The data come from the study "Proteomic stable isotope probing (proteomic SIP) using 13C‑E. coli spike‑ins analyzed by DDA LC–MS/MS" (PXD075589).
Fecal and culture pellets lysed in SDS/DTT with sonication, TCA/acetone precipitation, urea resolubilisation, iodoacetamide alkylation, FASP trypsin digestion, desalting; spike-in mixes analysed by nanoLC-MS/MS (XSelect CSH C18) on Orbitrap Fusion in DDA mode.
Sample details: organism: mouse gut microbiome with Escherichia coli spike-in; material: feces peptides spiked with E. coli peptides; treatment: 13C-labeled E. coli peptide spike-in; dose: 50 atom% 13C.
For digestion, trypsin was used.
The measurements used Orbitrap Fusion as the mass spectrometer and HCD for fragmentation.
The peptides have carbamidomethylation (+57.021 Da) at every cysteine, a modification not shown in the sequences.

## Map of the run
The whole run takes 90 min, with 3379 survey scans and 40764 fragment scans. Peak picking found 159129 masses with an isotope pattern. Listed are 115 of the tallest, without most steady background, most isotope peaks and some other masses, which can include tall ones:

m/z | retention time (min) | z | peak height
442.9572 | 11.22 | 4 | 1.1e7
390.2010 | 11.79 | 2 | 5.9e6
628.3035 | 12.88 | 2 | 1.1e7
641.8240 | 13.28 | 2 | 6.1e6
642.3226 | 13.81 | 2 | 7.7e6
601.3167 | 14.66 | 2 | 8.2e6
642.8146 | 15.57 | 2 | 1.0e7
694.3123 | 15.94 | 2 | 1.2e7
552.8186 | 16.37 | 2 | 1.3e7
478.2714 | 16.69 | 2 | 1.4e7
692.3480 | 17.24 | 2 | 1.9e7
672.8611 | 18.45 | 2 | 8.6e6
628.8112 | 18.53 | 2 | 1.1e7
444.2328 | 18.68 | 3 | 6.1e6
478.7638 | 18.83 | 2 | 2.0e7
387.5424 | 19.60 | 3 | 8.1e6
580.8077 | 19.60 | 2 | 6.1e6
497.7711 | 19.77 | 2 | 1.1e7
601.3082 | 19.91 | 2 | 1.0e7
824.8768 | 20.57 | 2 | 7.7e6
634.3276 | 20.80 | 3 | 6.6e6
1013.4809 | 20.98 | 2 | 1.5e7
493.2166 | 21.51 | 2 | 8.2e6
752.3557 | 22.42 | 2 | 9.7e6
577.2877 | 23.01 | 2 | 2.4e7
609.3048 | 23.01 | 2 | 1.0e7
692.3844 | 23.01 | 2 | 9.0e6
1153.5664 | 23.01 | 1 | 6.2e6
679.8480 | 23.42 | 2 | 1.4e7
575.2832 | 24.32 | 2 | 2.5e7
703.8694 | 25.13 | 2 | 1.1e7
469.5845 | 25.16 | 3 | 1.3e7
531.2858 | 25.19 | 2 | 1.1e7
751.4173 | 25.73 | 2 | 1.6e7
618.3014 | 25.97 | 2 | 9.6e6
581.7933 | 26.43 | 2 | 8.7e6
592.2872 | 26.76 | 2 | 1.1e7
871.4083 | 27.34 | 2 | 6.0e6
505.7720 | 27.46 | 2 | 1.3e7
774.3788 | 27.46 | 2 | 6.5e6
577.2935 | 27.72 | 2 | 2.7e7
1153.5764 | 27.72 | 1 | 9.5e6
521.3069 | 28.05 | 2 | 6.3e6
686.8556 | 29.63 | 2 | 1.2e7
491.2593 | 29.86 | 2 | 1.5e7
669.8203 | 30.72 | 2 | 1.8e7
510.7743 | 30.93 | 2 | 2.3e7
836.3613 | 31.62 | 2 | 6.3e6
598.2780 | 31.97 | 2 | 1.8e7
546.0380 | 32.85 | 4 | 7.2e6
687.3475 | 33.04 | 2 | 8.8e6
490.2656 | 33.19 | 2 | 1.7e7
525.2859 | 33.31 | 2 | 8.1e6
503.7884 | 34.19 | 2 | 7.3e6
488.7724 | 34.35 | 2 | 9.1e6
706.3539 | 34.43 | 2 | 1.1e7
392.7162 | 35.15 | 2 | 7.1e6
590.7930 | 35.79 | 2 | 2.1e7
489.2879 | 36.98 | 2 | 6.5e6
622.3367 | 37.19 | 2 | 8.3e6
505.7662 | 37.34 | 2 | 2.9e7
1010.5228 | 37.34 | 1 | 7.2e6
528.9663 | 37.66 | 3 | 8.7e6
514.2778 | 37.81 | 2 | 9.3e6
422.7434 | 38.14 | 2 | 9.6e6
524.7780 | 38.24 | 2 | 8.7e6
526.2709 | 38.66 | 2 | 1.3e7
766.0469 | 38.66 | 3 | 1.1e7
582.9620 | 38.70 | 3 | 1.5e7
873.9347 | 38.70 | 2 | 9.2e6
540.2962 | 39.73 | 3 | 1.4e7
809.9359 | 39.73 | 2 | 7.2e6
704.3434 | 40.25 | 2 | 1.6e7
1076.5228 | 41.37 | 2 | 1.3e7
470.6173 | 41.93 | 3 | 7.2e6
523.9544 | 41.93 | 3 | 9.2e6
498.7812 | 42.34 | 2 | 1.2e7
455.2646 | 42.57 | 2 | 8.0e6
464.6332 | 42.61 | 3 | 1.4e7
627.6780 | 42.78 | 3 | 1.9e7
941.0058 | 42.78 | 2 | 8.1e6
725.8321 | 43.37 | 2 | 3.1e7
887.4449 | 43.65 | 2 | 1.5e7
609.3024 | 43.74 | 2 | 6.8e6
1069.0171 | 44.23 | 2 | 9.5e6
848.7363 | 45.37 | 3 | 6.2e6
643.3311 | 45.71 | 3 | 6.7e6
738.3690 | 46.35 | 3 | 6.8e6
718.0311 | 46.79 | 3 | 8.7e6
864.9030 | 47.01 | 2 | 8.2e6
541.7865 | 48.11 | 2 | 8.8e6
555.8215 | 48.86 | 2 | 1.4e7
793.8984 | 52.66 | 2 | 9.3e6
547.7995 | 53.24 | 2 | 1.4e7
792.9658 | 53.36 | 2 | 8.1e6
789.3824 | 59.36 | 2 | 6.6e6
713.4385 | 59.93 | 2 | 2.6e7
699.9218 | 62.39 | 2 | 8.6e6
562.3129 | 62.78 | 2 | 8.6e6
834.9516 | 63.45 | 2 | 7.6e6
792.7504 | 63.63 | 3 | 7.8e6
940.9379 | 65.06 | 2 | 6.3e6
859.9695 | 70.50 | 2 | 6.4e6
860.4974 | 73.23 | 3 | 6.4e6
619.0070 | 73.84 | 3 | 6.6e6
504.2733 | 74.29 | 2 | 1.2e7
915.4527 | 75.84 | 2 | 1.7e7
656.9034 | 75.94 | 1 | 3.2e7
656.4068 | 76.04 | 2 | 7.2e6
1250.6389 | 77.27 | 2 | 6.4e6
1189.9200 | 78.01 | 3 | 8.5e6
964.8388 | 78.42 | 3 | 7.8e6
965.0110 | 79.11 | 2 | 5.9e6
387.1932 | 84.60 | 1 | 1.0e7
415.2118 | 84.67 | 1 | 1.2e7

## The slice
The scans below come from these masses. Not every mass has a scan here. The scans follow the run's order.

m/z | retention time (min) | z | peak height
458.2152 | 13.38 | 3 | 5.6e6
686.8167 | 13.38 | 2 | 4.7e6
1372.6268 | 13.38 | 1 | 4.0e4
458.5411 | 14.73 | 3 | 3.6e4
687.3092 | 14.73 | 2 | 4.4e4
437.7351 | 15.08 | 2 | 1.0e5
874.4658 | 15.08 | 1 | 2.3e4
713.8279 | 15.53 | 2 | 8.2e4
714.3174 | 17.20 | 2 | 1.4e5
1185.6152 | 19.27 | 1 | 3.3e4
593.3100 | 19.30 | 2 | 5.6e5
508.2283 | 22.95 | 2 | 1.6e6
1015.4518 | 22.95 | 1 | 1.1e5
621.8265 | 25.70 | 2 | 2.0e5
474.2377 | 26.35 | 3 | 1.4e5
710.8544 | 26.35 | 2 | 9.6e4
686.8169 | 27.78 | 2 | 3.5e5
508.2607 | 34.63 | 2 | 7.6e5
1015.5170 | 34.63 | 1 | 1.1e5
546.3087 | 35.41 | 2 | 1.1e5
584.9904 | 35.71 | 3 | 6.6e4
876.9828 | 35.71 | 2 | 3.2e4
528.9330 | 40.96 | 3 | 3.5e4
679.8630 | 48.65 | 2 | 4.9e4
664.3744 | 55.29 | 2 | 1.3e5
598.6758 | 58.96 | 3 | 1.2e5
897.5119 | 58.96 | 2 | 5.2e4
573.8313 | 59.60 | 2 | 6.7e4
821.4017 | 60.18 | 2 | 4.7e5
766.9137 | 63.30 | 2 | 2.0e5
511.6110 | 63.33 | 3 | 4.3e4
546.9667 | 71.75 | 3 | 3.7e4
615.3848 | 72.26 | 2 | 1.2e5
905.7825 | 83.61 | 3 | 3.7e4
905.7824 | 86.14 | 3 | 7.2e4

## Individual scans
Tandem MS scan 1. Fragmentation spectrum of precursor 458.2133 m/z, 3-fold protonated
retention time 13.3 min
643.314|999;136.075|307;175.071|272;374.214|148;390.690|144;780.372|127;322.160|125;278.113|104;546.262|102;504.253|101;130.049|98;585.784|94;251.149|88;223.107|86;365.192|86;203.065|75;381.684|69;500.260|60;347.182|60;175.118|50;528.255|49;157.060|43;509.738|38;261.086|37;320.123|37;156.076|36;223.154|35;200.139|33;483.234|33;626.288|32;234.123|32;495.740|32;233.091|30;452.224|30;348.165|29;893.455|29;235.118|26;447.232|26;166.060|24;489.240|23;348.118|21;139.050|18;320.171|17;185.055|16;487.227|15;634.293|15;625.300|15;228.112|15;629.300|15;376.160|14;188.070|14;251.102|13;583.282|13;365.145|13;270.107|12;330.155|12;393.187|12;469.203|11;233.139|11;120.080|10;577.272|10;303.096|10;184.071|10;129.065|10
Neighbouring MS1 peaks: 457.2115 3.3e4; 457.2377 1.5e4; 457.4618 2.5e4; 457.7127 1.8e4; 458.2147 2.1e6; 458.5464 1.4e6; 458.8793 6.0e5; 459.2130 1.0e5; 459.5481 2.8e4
Annotation:
| m/z | ion |
|---|---|
| 175.12 | y1+ +R |
| 374.21 | y3+ +AQ |
| 489.24 | y4+ +D |
| 546.26 | y5+ +G |
| 643.31 | y6+ +P |
| 322.16 | y6++ |
| 780.37 | y7+ +H |
| 390.69 | y7++ |
| 893.46 | y8+ +L |
| 447.23 | y8++ |
| 504.25 | y9++ +N |
| 585.78 | y10++ +Y |
| 629.30 | y11++ +S |
| 203.07 | b2+ +DS |
| 528.26 | y5-H2O+ |
| 625.30 | y6-H2O+ |
| 626.29 | y6-NH3+ |
| 381.68 | y7-H2O++ |
| 495.74 | y9-NH3++ |
| 577.27 | y10-NH3++ |
| 185.06 | b2-H2O+ |
| 348.12 | b3-H2O+ |
| 175.07 | a2+ |
| 223.11 | int SY-CO |
| 223.15 | int LH-CO |
| 233.09 | int SY-H2O |
| 235.12 | int HP |
| 251.10 | int SY |
| 251.15 | int LH |
| 270.11 | int PGD |
| 278.11 | int YN |
| 365.15 | int SYN |
| 365.19 | int NLH |
| 469.20 | int PGDAQ |
| 136.08 | imm(Y) |
Sequence: DSYNLHPGDAQR [0.99]

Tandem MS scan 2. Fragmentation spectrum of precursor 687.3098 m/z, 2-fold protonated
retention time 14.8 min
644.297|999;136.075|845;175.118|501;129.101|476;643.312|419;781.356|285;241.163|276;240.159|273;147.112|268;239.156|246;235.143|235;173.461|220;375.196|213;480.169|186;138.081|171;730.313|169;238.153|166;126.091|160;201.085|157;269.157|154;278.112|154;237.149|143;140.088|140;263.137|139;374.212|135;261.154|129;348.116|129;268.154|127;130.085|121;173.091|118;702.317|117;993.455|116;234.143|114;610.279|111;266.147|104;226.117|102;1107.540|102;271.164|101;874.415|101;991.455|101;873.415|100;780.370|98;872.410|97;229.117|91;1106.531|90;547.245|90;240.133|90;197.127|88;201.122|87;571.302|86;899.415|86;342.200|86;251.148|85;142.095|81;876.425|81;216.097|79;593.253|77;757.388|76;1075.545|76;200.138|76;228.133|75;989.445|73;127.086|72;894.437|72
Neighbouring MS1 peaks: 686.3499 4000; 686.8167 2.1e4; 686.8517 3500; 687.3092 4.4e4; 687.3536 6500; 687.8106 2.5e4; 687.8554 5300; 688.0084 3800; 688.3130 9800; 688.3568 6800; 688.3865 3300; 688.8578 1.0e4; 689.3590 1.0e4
Against scan 1, this peptide measures about 0.99 Da heavier. Recurring here: scan 1's y1+. Moved by the same mass: scan 1's y3+ to 375.20, y5+ to 547.25, y6+ to 644.30, y7+ to 781.36, y8+ to 894.44.
Annotation:
| m/z | ion |
|---|---|
| 175.12 | y1+ +R |
| 375.20 | y3+ +AQ(+0.98) |
| 547.25 | y5+ +GD |
| 644.30 | y6+ +P |
| 781.36 | y7+ +H |
| 894.44 | y8+ +L |
| 480.17 | b4+ |
| 593.25 | b5+ +L |
| 730.31 | b6+ +H |
| 876.43 | y8-H2O+ |
| 991.46 | y9-NH3+ |
| 348.12 | b3-H2O+ |
| 702.32 | a6+ |
| 136.08 | imm(Y) |
Sequence: DSYNLHPGDAQ(+0.98)R [0.95]

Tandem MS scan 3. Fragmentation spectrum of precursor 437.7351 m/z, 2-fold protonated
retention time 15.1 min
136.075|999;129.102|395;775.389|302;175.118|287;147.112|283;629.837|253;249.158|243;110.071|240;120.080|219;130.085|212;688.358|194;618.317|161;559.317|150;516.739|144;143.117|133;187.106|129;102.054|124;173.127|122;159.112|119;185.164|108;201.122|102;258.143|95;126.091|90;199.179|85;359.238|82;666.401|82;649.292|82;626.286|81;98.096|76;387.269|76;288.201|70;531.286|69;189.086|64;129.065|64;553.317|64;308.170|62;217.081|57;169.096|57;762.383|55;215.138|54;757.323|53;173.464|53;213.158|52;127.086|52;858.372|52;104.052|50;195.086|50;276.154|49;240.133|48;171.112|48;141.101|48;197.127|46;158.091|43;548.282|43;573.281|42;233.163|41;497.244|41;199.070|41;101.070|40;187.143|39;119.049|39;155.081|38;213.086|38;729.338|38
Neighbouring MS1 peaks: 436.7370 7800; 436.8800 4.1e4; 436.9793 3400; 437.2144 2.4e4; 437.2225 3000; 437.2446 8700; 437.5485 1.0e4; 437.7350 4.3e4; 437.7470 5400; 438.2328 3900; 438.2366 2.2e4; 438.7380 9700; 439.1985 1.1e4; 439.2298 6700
Annotation:
| m/z | ion |
|---|---|
| 175.12 | y1+ +R |
| 288.20 | y2+ +I |
| 387.27 | y3+ +V |
| 559.32 | y5+ +DG |
| 688.36 | y6+ +E |
| 775.39 | y7+ +S |
| 187.11 | b2+ +VS |
| 158.09 | y1-NH3+ |
| 169.10 | b2-H2O+ |
| 159.11 | a2+ |
| 102.05 | imm(E) |
Sequence: VSEDGVIR [0.90]

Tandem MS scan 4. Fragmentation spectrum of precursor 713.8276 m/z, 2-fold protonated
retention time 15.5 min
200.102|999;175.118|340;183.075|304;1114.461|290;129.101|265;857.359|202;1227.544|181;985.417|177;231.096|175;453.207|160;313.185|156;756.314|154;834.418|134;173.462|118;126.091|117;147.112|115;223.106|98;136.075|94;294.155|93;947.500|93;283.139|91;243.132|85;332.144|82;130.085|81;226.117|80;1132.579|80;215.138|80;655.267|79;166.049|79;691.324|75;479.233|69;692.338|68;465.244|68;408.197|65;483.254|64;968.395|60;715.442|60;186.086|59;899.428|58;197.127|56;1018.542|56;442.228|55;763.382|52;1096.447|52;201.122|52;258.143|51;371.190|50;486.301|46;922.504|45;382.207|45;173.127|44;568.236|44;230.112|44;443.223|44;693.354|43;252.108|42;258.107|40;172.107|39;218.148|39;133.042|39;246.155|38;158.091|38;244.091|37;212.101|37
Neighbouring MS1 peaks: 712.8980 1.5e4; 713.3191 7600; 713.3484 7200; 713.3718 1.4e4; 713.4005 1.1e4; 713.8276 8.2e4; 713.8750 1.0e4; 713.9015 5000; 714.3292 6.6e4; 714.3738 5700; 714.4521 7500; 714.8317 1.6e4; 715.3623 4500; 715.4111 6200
Annotation:
| m/z | ion |
|---|---|
| 175.12 | y1+ +R |
| 453.21 | y3+ +YD |
| 568.24 | y4+ +D |
| 655.27 | y5+ +S |
| 756.31 | y6+ +T |
| 857.36 | y7+ +T |
| 985.42 | y8+ +Q |
| 1114.46 | y9+ +E |
| 1227.54 | y10+ +I |
| 200.10 | b2+ +AQ |
| 313.19 | b3+ +I |
| 442.23 | b4+ +E |
| 158.09 | y1-NH3+ |
| 968.40 | y8-NH3+ |
| 1096.45 | y9-H2O+ |
| 183.08 | b2-NH3+ |
| 172.11 | a2+ |
| 212.10 | int QT-H2O |
| 215.14 | int IE-CO |
| 230.11 | int QT |
| 243.13 | int IE |
| 258.11 | int EQ |
| 371.19 | int QIE |
| 136.08 | imm(Y) |
Sequence: AQIEQTTSDYDR [0.99]

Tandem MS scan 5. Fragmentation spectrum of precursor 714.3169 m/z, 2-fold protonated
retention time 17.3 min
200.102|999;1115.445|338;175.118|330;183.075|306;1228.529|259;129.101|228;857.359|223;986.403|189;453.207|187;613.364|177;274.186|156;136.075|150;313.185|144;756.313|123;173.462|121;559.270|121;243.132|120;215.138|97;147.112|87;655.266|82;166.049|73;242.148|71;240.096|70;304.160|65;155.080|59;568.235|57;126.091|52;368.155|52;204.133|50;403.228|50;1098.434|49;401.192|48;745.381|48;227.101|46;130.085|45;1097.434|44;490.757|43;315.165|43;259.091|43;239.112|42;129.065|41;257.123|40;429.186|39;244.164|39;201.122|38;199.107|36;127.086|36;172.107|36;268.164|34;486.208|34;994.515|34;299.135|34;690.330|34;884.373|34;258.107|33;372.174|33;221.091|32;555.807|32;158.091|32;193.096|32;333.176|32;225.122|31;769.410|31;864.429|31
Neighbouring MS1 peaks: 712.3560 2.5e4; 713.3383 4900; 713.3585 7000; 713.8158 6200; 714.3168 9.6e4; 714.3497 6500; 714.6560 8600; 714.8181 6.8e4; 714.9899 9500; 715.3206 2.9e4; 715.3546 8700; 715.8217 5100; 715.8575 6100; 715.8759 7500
Against scan 4, this peptide measures about 0.98 Da heavier. The peaks in common include scan 4's b2+, b3+, y1+, y3+, y4+, y5+, y6+ and y7+. Shifted by that mass: scan 4's y8+ to 986.40, y9+ to 1115.45, y10+ to 1228.53.
Annotation:
| m/z | ion |
|---|---|
| 175.12 | y1+ +R |
| 453.21 | y3+ +YD |
| 568.24 | y4+ +D |
| 655.27 | y5+ +S |
| 756.31 | y6+ +T |
| 857.36 | y7+ +T |
| 429.19 | y7++ |
| 986.40 | y8+ +Q(+0.98) |
| 1115.45 | y9+ +E |
| 1228.53 | y10+ +I |
| 200.10 | b2+ +AQ |
| 313.19 | b3+ +I |
| 158.09 | y1-NH3+ |
| 1097.43 | y9-H2O+ |
| 183.08 | b2-NH3+ |
| 172.11 | a2+ |
| 215.14 | int IE-CO |
| 225.12 | int IE-H2O |
| 242.15 | int QI |
| 243.13 | int IE |
| 259.09 | int EQ(+0.98) |
| 372.17 | int IEQ(+0.98) |
| 136.08 | imm(Y) |
| 1098.43 | y9-H2O+ M+1 |
Sequence: AQIEQ(+0.98)TTSDYDR [0.99]

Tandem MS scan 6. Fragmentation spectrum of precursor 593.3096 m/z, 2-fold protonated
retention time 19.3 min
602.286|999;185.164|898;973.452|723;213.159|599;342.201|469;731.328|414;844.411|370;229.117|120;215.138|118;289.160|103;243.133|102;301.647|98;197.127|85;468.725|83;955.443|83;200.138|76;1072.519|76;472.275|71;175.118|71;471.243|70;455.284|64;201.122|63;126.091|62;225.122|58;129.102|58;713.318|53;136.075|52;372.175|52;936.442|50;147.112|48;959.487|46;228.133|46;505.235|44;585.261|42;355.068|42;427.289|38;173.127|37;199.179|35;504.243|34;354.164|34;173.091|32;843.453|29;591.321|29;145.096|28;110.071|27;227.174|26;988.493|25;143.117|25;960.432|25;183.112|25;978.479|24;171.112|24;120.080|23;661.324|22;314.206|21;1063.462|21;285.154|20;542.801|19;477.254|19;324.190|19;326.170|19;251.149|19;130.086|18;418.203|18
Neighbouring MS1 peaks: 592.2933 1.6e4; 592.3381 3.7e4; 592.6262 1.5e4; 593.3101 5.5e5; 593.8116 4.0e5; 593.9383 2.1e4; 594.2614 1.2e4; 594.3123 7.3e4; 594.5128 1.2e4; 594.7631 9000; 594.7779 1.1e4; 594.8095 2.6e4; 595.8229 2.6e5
Annotation:
| m/z | ion |
|---|---|
| 175.12 | y1+ +R |
| 289.16 | y2+ +N |
| 418.20 | y3+ +E |
| 505.24 | y4+ +S |
| 602.29 | y5+ +P |
| 301.65 | y5++ |
| 731.33 | y6+ +E |
| 844.41 | y7+ +I |
| 973.45 | y8+ +E |
| 1072.52 | y9+ +V |
| 213.16 | b2+ +IV |
| 342.20 | b3+ +E |
| 455.28 | b4+ +I |
| 585.26 | y5-NH3+ |
| 713.32 | y6-H2O+ |
| 955.44 | y8-H2O+ |
| 324.19 | b3-H2O+ |
| 185.16 | a2+ |
| 314.21 | a3+ |
| 427.29 | a4+ |
| 201.12 | int VE-CO |
| 215.14 | int EI-CO |
| 225.12 | int EI-H2O |
| 229.12 | int VE |
| 243.13 | int EI |
| 354.16 | int EIE-H2O |
| 372.18 | int EIE |
| 471.24 | int VEIE |
Sequence: IVEIEPSENR [0.99]

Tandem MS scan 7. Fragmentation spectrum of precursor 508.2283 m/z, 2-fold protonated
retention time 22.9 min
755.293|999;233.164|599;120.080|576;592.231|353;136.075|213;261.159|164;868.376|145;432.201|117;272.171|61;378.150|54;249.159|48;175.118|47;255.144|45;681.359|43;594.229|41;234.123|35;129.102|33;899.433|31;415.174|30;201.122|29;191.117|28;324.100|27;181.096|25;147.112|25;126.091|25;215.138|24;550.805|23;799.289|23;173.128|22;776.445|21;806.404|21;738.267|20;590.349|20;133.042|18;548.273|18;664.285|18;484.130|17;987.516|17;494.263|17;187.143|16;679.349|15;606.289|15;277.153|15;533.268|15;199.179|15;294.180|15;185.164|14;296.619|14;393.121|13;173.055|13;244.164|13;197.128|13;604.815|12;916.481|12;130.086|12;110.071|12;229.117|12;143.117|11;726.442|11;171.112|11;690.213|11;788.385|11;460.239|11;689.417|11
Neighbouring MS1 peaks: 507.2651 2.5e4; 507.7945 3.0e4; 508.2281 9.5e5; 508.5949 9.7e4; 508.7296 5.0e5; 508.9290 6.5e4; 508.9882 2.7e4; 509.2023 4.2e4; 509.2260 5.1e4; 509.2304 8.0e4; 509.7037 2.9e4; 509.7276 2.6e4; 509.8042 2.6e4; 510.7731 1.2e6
Annotation:
| m/z | ion |
|---|---|
| 175.12 | y1+ +R |
| 272.17 | y2+ +P |
| 432.20 | y3+ +C |
| 592.23 | y4+ +C |
| 296.62 | y4++ |
| 755.29 | y5+ +Y |
| 378.15 | y5++ |
| 868.38 | y6+ +L |
| 261.16 | b2+ +FL |
| 255.14 | y2-NH3+ |
| 415.17 | y3-NH3+ |
| 738.27 | y5-NH3+ |
| 233.16 | a2+ |
| 249.16 | int LY-CO |
| 277.15 | int LY |
| 324.10 | int YC |
| 484.13 | int YCC |
| 120.08 | imm(F) |
| 133.04 | imm(C(cam)) |
| 136.08 | imm(Y) |
Sequence: FLYCCPR [0.95]

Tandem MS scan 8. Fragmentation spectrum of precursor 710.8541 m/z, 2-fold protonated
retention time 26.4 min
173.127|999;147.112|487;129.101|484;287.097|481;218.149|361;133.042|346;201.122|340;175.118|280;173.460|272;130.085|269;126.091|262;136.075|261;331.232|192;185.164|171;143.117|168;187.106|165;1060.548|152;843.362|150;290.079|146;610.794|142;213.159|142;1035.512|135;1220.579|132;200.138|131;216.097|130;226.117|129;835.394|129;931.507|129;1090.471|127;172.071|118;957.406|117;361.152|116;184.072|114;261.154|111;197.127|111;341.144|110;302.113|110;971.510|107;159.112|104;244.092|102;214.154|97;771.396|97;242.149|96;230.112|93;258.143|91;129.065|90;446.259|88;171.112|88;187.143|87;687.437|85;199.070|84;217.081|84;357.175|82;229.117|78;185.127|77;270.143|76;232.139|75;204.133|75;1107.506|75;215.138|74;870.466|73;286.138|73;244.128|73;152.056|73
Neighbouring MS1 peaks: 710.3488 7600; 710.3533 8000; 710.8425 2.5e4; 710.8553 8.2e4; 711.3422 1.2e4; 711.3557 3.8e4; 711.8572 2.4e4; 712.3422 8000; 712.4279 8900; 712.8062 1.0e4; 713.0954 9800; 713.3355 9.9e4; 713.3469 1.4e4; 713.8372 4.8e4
Annotation:
| m/z | ion |
|---|---|
| 147.11 | y1+ +K |
| 218.15 | y2+ +A |
| 331.23 | y3+ +L |
| 446.26 | y4+ +D |
| 687.44 | y6+ +KL |
| 931.51 | y8+ +ED |
| 1060.55 | y9+ +E |
| 1220.58 | y10+ +C |
| 610.79 | y10++ |
| 201.12 | b2+ +SL |
| 361.15 | b3+ +C |
| 1090.47 | b9+ |
| 129.10 | y1-H2O+ |
| 130.09 | y1-NH3+ |
| 200.14 | y2-H2O+ |
| 173.13 | a2+ |
| 133.04 | imm(C(cam)) |
Sequence: SLCEEDKLDLAK [0.99]

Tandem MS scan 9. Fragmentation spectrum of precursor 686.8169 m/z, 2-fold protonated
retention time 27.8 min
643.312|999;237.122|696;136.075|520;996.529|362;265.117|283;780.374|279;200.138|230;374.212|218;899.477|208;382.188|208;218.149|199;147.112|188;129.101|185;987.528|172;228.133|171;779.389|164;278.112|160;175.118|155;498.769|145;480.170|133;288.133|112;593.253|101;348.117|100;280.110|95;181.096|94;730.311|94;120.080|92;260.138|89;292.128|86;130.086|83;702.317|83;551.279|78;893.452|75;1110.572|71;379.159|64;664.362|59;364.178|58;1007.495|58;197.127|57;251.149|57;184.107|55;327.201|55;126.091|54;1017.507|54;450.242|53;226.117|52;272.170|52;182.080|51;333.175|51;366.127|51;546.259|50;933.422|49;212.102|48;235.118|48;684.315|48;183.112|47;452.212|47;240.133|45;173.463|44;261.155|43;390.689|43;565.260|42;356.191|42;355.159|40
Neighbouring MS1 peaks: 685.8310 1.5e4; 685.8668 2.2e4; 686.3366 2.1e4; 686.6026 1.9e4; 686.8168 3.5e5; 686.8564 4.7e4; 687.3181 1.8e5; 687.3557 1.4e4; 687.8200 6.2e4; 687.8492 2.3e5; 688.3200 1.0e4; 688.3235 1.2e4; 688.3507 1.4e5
Same neutral mass as scan 1, in a different charge state, but 14 min later. The peaks in common include that scan's y1+, y3+, y5+, y6+, y7+, y7++ and y8+.
Annotation:
| m/z | ion |
|---|---|
| 175.12 | y1+ +R |
| 374.21 | y3+ +AQ |
| 546.26 | y5+ +GD |
| 643.31 | y6+ +P |
| 780.37 | y7+ +H |
| 390.69 | y7++ |
| 893.45 | y8+ +L |
| 1007.50 | y9+ +N |
| 366.13 | b3+ +DSY |
| 480.17 | b4+ +N |
| 593.25 | b5+ +L |
| 730.31 | b6+ +H |
| 348.12 | b3-H2O+ |
| 565.26 | a5+ |
| 702.32 | a6+ |
| 136.08 | imm(Y) |
Sequence: DSYNLHPGDAQR [0.99]

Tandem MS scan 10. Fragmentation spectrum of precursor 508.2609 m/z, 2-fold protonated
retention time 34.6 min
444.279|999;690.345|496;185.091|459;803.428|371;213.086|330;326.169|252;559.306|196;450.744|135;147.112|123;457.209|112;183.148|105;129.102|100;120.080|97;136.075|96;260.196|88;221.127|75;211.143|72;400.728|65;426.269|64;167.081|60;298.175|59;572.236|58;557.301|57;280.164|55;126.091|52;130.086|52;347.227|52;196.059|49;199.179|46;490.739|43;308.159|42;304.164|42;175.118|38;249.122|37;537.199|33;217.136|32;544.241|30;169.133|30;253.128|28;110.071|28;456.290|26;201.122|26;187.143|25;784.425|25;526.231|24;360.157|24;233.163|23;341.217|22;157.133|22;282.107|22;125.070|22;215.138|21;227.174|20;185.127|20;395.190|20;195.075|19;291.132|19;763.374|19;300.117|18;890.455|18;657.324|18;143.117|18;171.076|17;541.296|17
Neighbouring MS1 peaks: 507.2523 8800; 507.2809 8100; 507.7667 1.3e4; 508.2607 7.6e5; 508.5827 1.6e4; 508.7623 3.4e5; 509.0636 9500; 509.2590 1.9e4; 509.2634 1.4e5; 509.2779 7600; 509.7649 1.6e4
Annotation:
| m/z | ion |
|---|---|
| 147.11 | y1+ +K |
| 260.20 | y2+ +L |
| 347.23 | y3+ +S |
| 444.28 | y4+ +P |
| 559.31 | y5+ +D |
| 690.35 | y6+ +M |
| 803.43 | y7+ +L |
| 450.74 | y8++ +P |
| 213.09 | b2+ +DP |
| 326.17 | b3+ +L |
| 457.21 | b4+ +M |
| 572.24 | b5+ +D |
| 129.10 | y1-H2O+ |
| 130.09 | y1-NH3+ |
| 426.27 | y4-H2O+ |
| 541.30 | y5-H2O+ |
| 195.08 | b2-H2O+ |
| 308.16 | b3-H2O+ |
| 185.09 | a2+ |
| 298.18 | a3+ |
| 544.24 | a5+ |
| 183.15 | int PL-CO |
| 201.12 | int SL |
| 211.14 | int PL |
| 282.11 | int DPS-H2O |
| 300.12 | int DPS |
| 360.16 | int LMD |
Sequence: DPLMDPSLK [0.99]

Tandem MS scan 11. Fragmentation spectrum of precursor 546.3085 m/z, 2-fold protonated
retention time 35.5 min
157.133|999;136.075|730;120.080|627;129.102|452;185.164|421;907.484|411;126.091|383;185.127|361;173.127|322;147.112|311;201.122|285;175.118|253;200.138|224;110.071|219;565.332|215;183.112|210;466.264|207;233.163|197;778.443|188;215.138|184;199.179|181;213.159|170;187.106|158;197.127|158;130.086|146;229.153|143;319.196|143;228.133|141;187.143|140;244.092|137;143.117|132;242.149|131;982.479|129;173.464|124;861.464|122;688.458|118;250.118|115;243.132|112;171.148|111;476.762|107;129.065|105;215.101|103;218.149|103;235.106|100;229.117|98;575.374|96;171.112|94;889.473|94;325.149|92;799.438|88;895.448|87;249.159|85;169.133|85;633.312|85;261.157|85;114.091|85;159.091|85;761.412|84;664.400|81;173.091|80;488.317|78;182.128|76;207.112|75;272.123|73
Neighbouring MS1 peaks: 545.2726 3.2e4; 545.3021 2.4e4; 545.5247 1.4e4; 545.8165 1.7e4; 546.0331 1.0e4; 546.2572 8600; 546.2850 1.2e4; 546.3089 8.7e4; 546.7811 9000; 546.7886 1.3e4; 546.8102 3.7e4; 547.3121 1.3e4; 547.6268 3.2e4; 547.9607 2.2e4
Annotation:
| m/z | ion |
|---|---|
| 147.11 | y1+ +K |
| 218.15 | y2+ +A |
| 319.20 | y3+ +T |
| 466.26 | y4+ +F |
| 565.33 | y5+ +V |
| 664.40 | y6+ +V |
| 778.44 | y7+ +N |
| 907.48 | y8+ +E |
| 185.13 | b2+ +AI |
| 129.10 | y1-H2O+ |
| 130.09 | y1-NH3+ |
| 200.14 | y2-H2O+ |
| 201.12 | y2-NH3+ |
| 761.41 | y7-NH3+ |
| 889.47 | y8-H2O+ |
| 157.13 | a2+ |
| 120.08 | imm(F) |
Sequence: AIENVVFTAK [0.99]

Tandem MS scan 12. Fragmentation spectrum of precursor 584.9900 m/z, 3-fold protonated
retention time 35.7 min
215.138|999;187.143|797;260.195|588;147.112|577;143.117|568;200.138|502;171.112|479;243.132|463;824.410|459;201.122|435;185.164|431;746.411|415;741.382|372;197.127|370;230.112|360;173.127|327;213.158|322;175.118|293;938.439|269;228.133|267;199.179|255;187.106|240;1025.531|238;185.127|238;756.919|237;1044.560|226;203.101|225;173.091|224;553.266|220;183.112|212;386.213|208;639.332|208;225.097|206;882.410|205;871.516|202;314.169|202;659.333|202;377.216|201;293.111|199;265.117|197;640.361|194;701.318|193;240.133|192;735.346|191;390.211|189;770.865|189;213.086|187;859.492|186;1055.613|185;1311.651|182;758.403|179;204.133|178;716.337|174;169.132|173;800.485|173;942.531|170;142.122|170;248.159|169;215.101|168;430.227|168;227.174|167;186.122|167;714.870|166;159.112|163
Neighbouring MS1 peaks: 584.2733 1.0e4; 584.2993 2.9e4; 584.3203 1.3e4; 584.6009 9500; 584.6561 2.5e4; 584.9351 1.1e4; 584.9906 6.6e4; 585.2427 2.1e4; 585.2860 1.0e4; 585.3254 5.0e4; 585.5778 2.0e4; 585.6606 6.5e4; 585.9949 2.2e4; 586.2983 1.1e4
Annotation:
| m/z | ion |
|---|---|
| 147.11 | y1+ +K |
| 260.20 | y2+ +L |
| 639.33 | y5+ +YTD |
| 824.41 | y7+ +GQ |
| 1311.65 | y11+ |
| 215.14 | b2+ +IT |
| 197.13 | b2-H2O+ |
| 187.14 | a2+ |
Sequence: ITVKPVYQGQYTDLK [0.90]

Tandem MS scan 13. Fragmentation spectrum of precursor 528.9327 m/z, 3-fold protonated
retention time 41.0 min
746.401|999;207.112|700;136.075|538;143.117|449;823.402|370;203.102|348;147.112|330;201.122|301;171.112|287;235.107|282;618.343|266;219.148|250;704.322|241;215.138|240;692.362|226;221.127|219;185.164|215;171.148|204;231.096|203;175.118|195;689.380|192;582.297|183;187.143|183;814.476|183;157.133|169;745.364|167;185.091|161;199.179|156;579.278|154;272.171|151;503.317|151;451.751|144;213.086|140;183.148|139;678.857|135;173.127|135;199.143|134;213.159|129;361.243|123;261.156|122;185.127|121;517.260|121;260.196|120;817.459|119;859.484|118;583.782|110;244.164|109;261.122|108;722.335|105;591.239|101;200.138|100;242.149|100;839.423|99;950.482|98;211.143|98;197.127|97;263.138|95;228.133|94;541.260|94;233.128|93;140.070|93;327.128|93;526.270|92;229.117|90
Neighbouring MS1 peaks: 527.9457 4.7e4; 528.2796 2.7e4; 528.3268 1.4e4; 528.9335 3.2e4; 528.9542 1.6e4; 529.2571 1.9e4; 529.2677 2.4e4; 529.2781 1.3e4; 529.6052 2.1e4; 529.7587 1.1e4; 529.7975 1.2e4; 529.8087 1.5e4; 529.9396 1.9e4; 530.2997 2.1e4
Annotation:
| m/z | ion |
|---|---|
| 175.12 | y1+ +R |
| 272.17 | y2+ +P |
| 950.48 | y8+ |
| 526.27 | y9++ +T |
| 583.78 | y10++ +D |
| 171.11 | b2+ +GI |
| 517.26 | y9-H2O++ |
| 143.12 | a2+ |
| 244.16 | a3+ |
| 136.08 | imm(Y) |
Sequence: GITFDTGGYCLKPR [0.90]

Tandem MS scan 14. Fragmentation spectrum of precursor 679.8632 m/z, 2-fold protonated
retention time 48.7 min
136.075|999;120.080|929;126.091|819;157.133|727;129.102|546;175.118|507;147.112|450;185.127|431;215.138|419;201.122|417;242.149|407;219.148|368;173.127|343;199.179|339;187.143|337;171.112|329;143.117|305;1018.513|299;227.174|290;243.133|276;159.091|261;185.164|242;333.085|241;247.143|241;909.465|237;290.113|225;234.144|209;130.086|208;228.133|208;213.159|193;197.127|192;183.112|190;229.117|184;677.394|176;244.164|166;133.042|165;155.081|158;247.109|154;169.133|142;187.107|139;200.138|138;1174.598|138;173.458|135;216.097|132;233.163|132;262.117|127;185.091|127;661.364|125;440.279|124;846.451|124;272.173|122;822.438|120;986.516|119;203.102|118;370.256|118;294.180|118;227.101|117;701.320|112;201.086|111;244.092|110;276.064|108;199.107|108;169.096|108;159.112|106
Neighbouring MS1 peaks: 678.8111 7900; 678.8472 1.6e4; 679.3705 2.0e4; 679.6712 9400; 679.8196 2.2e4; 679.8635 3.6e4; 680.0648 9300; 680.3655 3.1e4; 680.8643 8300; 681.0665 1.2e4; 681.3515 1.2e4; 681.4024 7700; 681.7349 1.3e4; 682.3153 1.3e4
Annotation:
| m/z | ion |
|---|---|
| 147.11 | y1+ +K |
| 1018.51 | y10+ |
| 171.11 | b2+ +GL |
| 242.15 | b3+ +A |
| 129.10 | y1-H2O+ |
| 130.09 | y1-NH3+ |
| 200.14 | y2-H2O+ |
| 201.12 | y2-NH3+ |
| 143.12 | a2+ |
Sequence: GLAVADTVEDLGAK [0.35] or something else [0.65]

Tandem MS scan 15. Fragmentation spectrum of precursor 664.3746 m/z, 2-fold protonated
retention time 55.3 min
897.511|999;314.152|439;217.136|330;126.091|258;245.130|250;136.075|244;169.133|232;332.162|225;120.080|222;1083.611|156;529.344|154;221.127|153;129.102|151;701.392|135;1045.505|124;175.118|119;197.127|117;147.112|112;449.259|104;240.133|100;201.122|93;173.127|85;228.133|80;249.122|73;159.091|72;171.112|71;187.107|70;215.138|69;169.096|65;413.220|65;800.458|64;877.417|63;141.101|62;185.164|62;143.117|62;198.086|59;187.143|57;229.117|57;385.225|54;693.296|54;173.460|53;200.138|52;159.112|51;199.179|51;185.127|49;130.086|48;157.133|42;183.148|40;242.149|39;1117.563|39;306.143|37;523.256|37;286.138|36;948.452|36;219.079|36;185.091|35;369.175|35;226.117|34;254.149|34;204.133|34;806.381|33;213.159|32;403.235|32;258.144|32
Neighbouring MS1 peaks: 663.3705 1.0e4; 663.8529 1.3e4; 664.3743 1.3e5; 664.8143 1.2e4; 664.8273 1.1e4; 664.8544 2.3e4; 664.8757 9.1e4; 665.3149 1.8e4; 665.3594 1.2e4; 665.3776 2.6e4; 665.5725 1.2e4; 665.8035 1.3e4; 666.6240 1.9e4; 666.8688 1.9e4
Annotation:
| m/z | ion |
|---|---|
| 175.12 | y1+ +R |
| 529.34 | y5+ |
| 701.39 | y7+ +GD |
| 800.46 | y8+ +V |
| 897.51 | y9+ +P |
| 449.26 | y9++ |
| 1083.61 | y11+ +SV |
| 245.13 | b2+ +IM |
| 332.16 | b3+ +S |
| 314.15 | b3-H2O+ |
| 413.22 | b4-H2O+ |
| 217.14 | a2+ |
| 143.12 | int IG-CO |
| 157.13 | int AL-CO |
| 159.11 | int SV-CO |
| 169.10 | int SV-H2O |
| 169.13 | int VP-CO |
| 171.11 | int IG |
| 185.13 | int AL |
| 187.11 | int SV |
| 197.13 | int VP |
| 219.08 | int MS |
| 254.15 | int PVG |
| 369.18 | int PVGD |
Sequence: IMSVPVGDALIGR [0.99]

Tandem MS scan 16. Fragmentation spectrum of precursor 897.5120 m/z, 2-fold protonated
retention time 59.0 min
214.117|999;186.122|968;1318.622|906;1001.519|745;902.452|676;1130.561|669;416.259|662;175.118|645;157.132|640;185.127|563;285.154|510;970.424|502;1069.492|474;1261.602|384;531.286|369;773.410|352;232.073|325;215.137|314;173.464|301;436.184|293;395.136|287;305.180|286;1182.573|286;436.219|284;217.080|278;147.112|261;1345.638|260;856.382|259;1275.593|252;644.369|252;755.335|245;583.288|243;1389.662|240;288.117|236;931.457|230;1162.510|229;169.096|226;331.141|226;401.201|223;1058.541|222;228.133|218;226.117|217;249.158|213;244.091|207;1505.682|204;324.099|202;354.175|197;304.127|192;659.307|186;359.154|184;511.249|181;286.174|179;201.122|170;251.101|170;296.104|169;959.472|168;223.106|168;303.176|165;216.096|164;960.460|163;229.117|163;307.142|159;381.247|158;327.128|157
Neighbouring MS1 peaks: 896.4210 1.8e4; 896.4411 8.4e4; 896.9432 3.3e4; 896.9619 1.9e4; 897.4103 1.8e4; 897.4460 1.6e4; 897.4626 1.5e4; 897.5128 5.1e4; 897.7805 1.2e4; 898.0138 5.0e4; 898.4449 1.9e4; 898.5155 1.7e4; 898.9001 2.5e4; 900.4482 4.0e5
Annotation:
| m/z | ion |
|---|---|
| 147.11 | y1+ +K |
| 531.29 | y5+ |
| 959.47 | y9+ |
| 1058.54 | y10+ +V |
| 201.12 | y2-NH3+ |
| 436.22 | y8-NH3++ |
| 226.12 | b2-NH3+ |
Sequence: KNPLGLIVALDENQAAK [0.90]

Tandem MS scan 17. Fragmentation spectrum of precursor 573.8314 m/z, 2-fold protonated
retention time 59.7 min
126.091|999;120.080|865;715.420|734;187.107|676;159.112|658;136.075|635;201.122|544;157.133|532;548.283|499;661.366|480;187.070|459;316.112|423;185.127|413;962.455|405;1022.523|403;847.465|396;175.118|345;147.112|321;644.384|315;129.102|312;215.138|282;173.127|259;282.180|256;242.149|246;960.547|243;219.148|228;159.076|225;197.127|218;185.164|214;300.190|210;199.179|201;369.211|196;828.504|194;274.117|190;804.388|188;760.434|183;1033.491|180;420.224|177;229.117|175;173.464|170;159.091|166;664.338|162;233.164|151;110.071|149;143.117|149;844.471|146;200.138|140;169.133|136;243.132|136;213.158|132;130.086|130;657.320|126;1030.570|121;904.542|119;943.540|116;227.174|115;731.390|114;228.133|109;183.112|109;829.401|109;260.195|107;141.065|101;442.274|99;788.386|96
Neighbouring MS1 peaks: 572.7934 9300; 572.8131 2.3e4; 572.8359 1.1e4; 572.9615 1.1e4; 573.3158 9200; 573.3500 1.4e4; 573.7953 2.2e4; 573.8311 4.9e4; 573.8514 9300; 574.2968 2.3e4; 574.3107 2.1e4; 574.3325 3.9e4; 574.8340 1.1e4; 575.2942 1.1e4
Annotation:
| m/z | ion |
|---|---|
| 147.11 | y1+ +K |
| 260.20 | y2+ +I |
| 420.22 | y3+ +C |
| 548.28 | y5+ +GA |
| 661.37 | y6+ +L |
| 760.43 | y7+ +V |
| 847.47 | y8+ +S |
| 960.55 | y9+ +L |
| 187.11 | b2+ +SV |
| 300.19 | b3+ +L |
| 129.10 | y1-H2O+ |
| 130.09 | y1-NH3+ |
| 282.18 | b3-H2O+ |
| 369.21 | b4-H2O+ |
| 159.11 | a2+ |
| 242.15 | int LGA |
Sequence: SVLSVLGACIK [0.99]

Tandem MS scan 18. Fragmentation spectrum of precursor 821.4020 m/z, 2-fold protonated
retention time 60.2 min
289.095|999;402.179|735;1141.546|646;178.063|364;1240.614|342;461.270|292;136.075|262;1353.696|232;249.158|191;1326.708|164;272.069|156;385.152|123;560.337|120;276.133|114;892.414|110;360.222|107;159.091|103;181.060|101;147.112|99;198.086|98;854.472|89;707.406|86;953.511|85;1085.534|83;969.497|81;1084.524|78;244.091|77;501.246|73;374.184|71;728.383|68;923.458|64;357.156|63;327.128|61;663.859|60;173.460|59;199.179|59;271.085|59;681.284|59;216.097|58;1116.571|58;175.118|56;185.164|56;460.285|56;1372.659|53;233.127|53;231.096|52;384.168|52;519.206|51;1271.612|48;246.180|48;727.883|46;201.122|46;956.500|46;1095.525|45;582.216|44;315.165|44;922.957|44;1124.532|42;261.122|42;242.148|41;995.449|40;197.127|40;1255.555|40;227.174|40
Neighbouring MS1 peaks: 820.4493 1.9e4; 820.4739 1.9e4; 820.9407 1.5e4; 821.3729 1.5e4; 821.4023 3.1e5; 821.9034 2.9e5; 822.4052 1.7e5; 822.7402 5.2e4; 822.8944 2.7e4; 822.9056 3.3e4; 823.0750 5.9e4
Annotation:
| m/z | ion |
|---|---|
| 147.11 | y1+ +K |
| 246.18 | y2+ +V |
| 360.22 | y3+ +N |
| 461.27 | y4+ +T |
| 560.34 | y5+ +V |
| 707.41 | y6+ +F |
| 854.47 | y7+ +F |
| 969.50 | y8+ +D |
| 1084.52 | y9+ +D |
| 1141.55 | y10+ +G |
| 1240.61 | y11+ +V |
| 1353.70 | y12+ +L |
| 289.10 | b2+ +CQ |
| 402.18 | b3+ +L |
| 501.25 | b4+ +V |
| 271.09 | b2-H2O+ |
| 272.07 | b2-NH3+ |
| 384.17 | b3-H2O+ |
| 385.15 | b3-NH3+ |
| 374.18 | a3+ |
| 198.09 | int TN-H2O |
| 201.12 | int VT |
| 216.10 | int TN |
| 242.15 | int QL |
| 315.17 | int VTN |
| 1085.53 | y9+ M+1 |
Sequence: CQLVGDDFFVTNVK [0.75] or something else [0.25]

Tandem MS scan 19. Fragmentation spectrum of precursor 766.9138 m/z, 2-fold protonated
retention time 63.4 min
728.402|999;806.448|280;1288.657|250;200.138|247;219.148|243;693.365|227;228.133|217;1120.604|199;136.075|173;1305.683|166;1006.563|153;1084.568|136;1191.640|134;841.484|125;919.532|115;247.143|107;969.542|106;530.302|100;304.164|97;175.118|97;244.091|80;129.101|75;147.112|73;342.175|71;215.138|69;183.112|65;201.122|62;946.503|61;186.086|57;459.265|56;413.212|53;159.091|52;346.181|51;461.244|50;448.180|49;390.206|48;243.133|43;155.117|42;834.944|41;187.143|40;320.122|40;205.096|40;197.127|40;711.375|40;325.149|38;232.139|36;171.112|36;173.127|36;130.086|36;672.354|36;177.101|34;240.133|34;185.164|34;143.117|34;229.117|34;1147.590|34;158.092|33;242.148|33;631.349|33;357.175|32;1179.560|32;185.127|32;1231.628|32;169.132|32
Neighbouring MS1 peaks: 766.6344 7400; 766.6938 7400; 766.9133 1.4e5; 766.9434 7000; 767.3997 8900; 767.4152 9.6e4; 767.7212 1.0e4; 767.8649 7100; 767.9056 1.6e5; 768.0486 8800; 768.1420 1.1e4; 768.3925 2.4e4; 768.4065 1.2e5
Annotation:
| m/z | ion |
|---|---|
| 175.12 | y1+ +R |
| 232.14 | y2+ +G |
| 346.18 | y3+ +N |
| 459.27 | y4+ +L |
| 530.30 | y5+ +A |
| 693.37 | y6+ +Y |
| 806.45 | y7+ +I |
| 919.53 | y8+ +I |
| 1006.56 | y9+ +S |
| 1120.60 | y10+ +N |
| 1191.64 | y11+ +A |
| 1305.68 | y12+ +N |
| 228.13 | b2+ +NL |
| 342.18 | b3+ +N |
| 413.21 | b4+ +A |
| 158.09 | y1-NH3+ |
| 1288.66 | y12-NH3+ |
| 325.15 | b3-NH3+ |
| 200.14 | a2+ |
| 173.13 | int SI-CO |
| 183.11 | int SI-H2O |
| 185.13 | int AL |
| 186.09 | int NA |
| 201.12 | int SI |
| 136.08 | imm(Y) |
Sequence: NLNANSIIYALNGR [0.99]

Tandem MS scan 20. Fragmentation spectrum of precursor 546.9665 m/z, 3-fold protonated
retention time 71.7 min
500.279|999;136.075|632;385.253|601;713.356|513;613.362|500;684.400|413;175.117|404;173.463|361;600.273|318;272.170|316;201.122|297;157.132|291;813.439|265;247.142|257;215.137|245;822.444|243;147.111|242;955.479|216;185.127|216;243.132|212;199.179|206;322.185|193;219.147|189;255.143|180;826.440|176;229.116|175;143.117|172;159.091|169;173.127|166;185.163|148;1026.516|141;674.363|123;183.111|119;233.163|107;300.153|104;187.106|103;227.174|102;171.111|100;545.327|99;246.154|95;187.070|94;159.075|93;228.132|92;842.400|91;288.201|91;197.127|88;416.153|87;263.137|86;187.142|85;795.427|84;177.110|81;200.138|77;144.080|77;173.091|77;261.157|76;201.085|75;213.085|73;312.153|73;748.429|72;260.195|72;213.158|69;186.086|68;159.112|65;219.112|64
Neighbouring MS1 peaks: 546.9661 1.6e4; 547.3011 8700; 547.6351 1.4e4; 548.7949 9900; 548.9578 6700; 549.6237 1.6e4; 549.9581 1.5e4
Annotation:
| m/z | ion |
|---|---|
| 175.12 | y1+ +R |
| 272.17 | y2+ +P |
| 385.25 | y3+ +L |
| 500.28 | y4+ +D |
| 613.36 | y5+ +L |
| 684.40 | y6+ +A |
| 813.44 | y7+ +E |
| 185.13 | b2+ +LA |
| 322.19 | b3+ +H |
| 600.27 | b5+ +YD |
| 713.36 | b6+ +I |
| 826.44 | b7+ +L |
| 955.48 | b8+ +E |
| 1026.52 | b9+ +A |
| 255.14 | y2-NH3+ |
| 795.43 | y7-H2O+ |
| 157.13 | a2+ |
| 173.09 | int EA-CO |
| 199.18 | int IL-CO |
| 201.09 | int EA |
| 201.12 | int DI-CO |
| 215.14 | int LE-CO |
| 227.17 | int IL |
| 229.12 | int DI |
| 243.13 | int LE |
| 300.15 | int ALD |
| 416.15 | int HYD |
| 136.08 | imm(Y) |
Sequence: LAHYDILEALDLPR [0.99]

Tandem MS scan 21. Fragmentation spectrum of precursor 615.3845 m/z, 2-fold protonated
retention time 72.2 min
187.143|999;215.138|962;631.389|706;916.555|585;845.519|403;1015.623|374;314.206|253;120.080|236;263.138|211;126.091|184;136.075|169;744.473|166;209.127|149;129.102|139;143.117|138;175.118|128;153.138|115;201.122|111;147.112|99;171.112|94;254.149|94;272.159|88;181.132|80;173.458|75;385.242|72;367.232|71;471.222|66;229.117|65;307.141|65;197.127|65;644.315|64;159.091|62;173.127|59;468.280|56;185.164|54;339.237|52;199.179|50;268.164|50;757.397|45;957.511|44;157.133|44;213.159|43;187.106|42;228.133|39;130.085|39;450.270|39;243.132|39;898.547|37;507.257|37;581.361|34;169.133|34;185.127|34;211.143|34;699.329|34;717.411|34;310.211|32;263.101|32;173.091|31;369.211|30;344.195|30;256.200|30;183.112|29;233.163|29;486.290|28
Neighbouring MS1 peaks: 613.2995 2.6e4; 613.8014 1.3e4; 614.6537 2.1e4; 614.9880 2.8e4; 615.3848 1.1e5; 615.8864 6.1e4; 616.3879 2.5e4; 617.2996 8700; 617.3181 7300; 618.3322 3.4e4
Annotation:
| m/z | ion |
|---|---|
| 175.12 | y1+ +R |
| 631.39 | y5+ |
| 744.47 | y6+ +L |
| 845.52 | y7+ +T |
| 916.56 | y8+ +A |
| 1015.62 | y9+ +V |
| 215.14 | b2+ +TL |
| 314.21 | b3+ +V |
| 385.24 | b4+ +A |
| 486.29 | b5+ +T |
| 898.55 | y8-H2O+ |
| 450.27 | y8-NH3++ |
| 197.13 | b2-H2O+ |
| 367.23 | b4-H2O+ |
| 468.28 | b5-H2O+ |
| 581.36 | b6-H2O+ |
| 187.14 | a2+ |
| 143.12 | int VA-CO |
| 171.11 | int VA |
| 173.09 | int AT |
| 185.16 | int LV-CO |
| 211.14 | int LP |
| 213.16 | int LV |
| 254.15 | int VAT-H2O |
| 272.16 | int VAT |
| 310.21 | int LPV |
| 344.20 | int PVF |
| 120.08 | imm(F) |
Sequence: TLVATLPVFLR [0.99]

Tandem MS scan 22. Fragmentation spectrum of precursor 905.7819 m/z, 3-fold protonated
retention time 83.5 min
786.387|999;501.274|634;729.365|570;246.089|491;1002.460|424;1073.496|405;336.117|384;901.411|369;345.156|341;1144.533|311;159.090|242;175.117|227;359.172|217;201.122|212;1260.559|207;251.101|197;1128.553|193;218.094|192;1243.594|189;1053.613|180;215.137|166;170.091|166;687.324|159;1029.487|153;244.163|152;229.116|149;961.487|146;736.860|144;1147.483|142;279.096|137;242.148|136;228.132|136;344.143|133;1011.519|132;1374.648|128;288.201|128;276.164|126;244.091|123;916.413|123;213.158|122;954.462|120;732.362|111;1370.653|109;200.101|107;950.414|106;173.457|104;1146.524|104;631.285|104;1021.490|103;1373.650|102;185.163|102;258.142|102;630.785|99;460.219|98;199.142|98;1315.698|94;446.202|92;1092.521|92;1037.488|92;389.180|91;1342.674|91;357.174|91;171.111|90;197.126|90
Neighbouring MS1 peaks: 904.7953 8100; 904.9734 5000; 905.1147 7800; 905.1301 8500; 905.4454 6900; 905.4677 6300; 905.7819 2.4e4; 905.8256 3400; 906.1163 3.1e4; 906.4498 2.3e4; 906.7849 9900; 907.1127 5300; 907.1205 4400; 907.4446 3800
Annotation: -
Sequence: no reliable match

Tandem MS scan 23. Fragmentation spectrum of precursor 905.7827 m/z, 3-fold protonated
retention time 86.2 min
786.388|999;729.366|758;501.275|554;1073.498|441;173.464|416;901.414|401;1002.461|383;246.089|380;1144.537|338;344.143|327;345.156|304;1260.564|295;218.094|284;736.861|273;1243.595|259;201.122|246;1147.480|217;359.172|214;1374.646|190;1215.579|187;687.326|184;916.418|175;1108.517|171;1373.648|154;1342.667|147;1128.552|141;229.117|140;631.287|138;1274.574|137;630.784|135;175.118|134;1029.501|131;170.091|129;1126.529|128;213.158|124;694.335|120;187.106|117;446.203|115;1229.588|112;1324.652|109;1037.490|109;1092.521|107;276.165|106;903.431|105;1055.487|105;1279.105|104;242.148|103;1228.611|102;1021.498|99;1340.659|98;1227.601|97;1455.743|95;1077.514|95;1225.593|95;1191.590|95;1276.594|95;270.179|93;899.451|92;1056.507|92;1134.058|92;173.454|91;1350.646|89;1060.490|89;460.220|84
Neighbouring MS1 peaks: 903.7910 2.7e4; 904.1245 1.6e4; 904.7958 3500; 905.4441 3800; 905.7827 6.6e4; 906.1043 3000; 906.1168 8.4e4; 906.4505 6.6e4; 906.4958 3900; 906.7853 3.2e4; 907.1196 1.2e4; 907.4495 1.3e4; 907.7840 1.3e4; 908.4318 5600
Annotation: -
Sequence: no peptide assigned

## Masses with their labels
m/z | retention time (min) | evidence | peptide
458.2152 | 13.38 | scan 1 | DSYNLHPGDAQR
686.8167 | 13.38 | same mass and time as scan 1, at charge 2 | DSYNLHPGDAQR
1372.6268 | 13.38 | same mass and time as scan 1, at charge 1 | DSYNLHPGDAQR
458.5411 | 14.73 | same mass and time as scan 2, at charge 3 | DSYNLHPGDAQ(+0.98)R
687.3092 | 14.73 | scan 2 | DSYNLHPGDAQ(+0.98)R
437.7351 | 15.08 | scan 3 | VSEDGVIR
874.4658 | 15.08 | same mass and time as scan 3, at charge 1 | VSEDGVIR
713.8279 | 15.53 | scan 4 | AQIEQTTSDYDR
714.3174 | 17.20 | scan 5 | AQIEQ(+0.98)TTSDYDR
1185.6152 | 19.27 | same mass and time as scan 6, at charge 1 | IVEIEPSENR
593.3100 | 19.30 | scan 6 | IVEIEPSENR
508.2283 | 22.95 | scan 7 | FLYCCPR
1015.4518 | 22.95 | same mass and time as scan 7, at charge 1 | FLYCCPR
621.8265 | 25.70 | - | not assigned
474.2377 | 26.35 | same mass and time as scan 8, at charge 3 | SLCEEDKLDLAK
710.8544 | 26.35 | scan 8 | SLCEEDKLDLAK
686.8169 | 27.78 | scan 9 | DSYNLHPGDAQR
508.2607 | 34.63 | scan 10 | DPLMDPSLK
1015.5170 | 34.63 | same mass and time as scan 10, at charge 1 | DPLMDPSLK
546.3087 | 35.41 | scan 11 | AIENVVFTAK
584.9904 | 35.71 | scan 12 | ITVKPVYQGQYTDLK
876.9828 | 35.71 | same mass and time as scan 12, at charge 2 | ITVKPVYQGQYTDLK
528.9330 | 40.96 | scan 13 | GITFDTGGYCLKPR
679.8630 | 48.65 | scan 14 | GLAVADTVEDLGAK (only a guess)
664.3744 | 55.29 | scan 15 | IMSVPVGDALIGR
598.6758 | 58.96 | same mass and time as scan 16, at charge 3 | KNPLGLIVALDENQAAK
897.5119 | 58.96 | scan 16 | KNPLGLIVALDENQAAK
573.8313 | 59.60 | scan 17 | SVLSVLGACIK
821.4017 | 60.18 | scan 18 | CQLVGDDFFVTNVK (uncertain)
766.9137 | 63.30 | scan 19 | NLNANSIIYALNGR
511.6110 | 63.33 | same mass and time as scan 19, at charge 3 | NLNANSIIYALNGR
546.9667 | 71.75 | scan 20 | LAHYDILEALDLPR
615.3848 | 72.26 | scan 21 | TLVATLPVFLR
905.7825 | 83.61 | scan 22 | not assigned
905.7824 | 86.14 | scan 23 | not assigned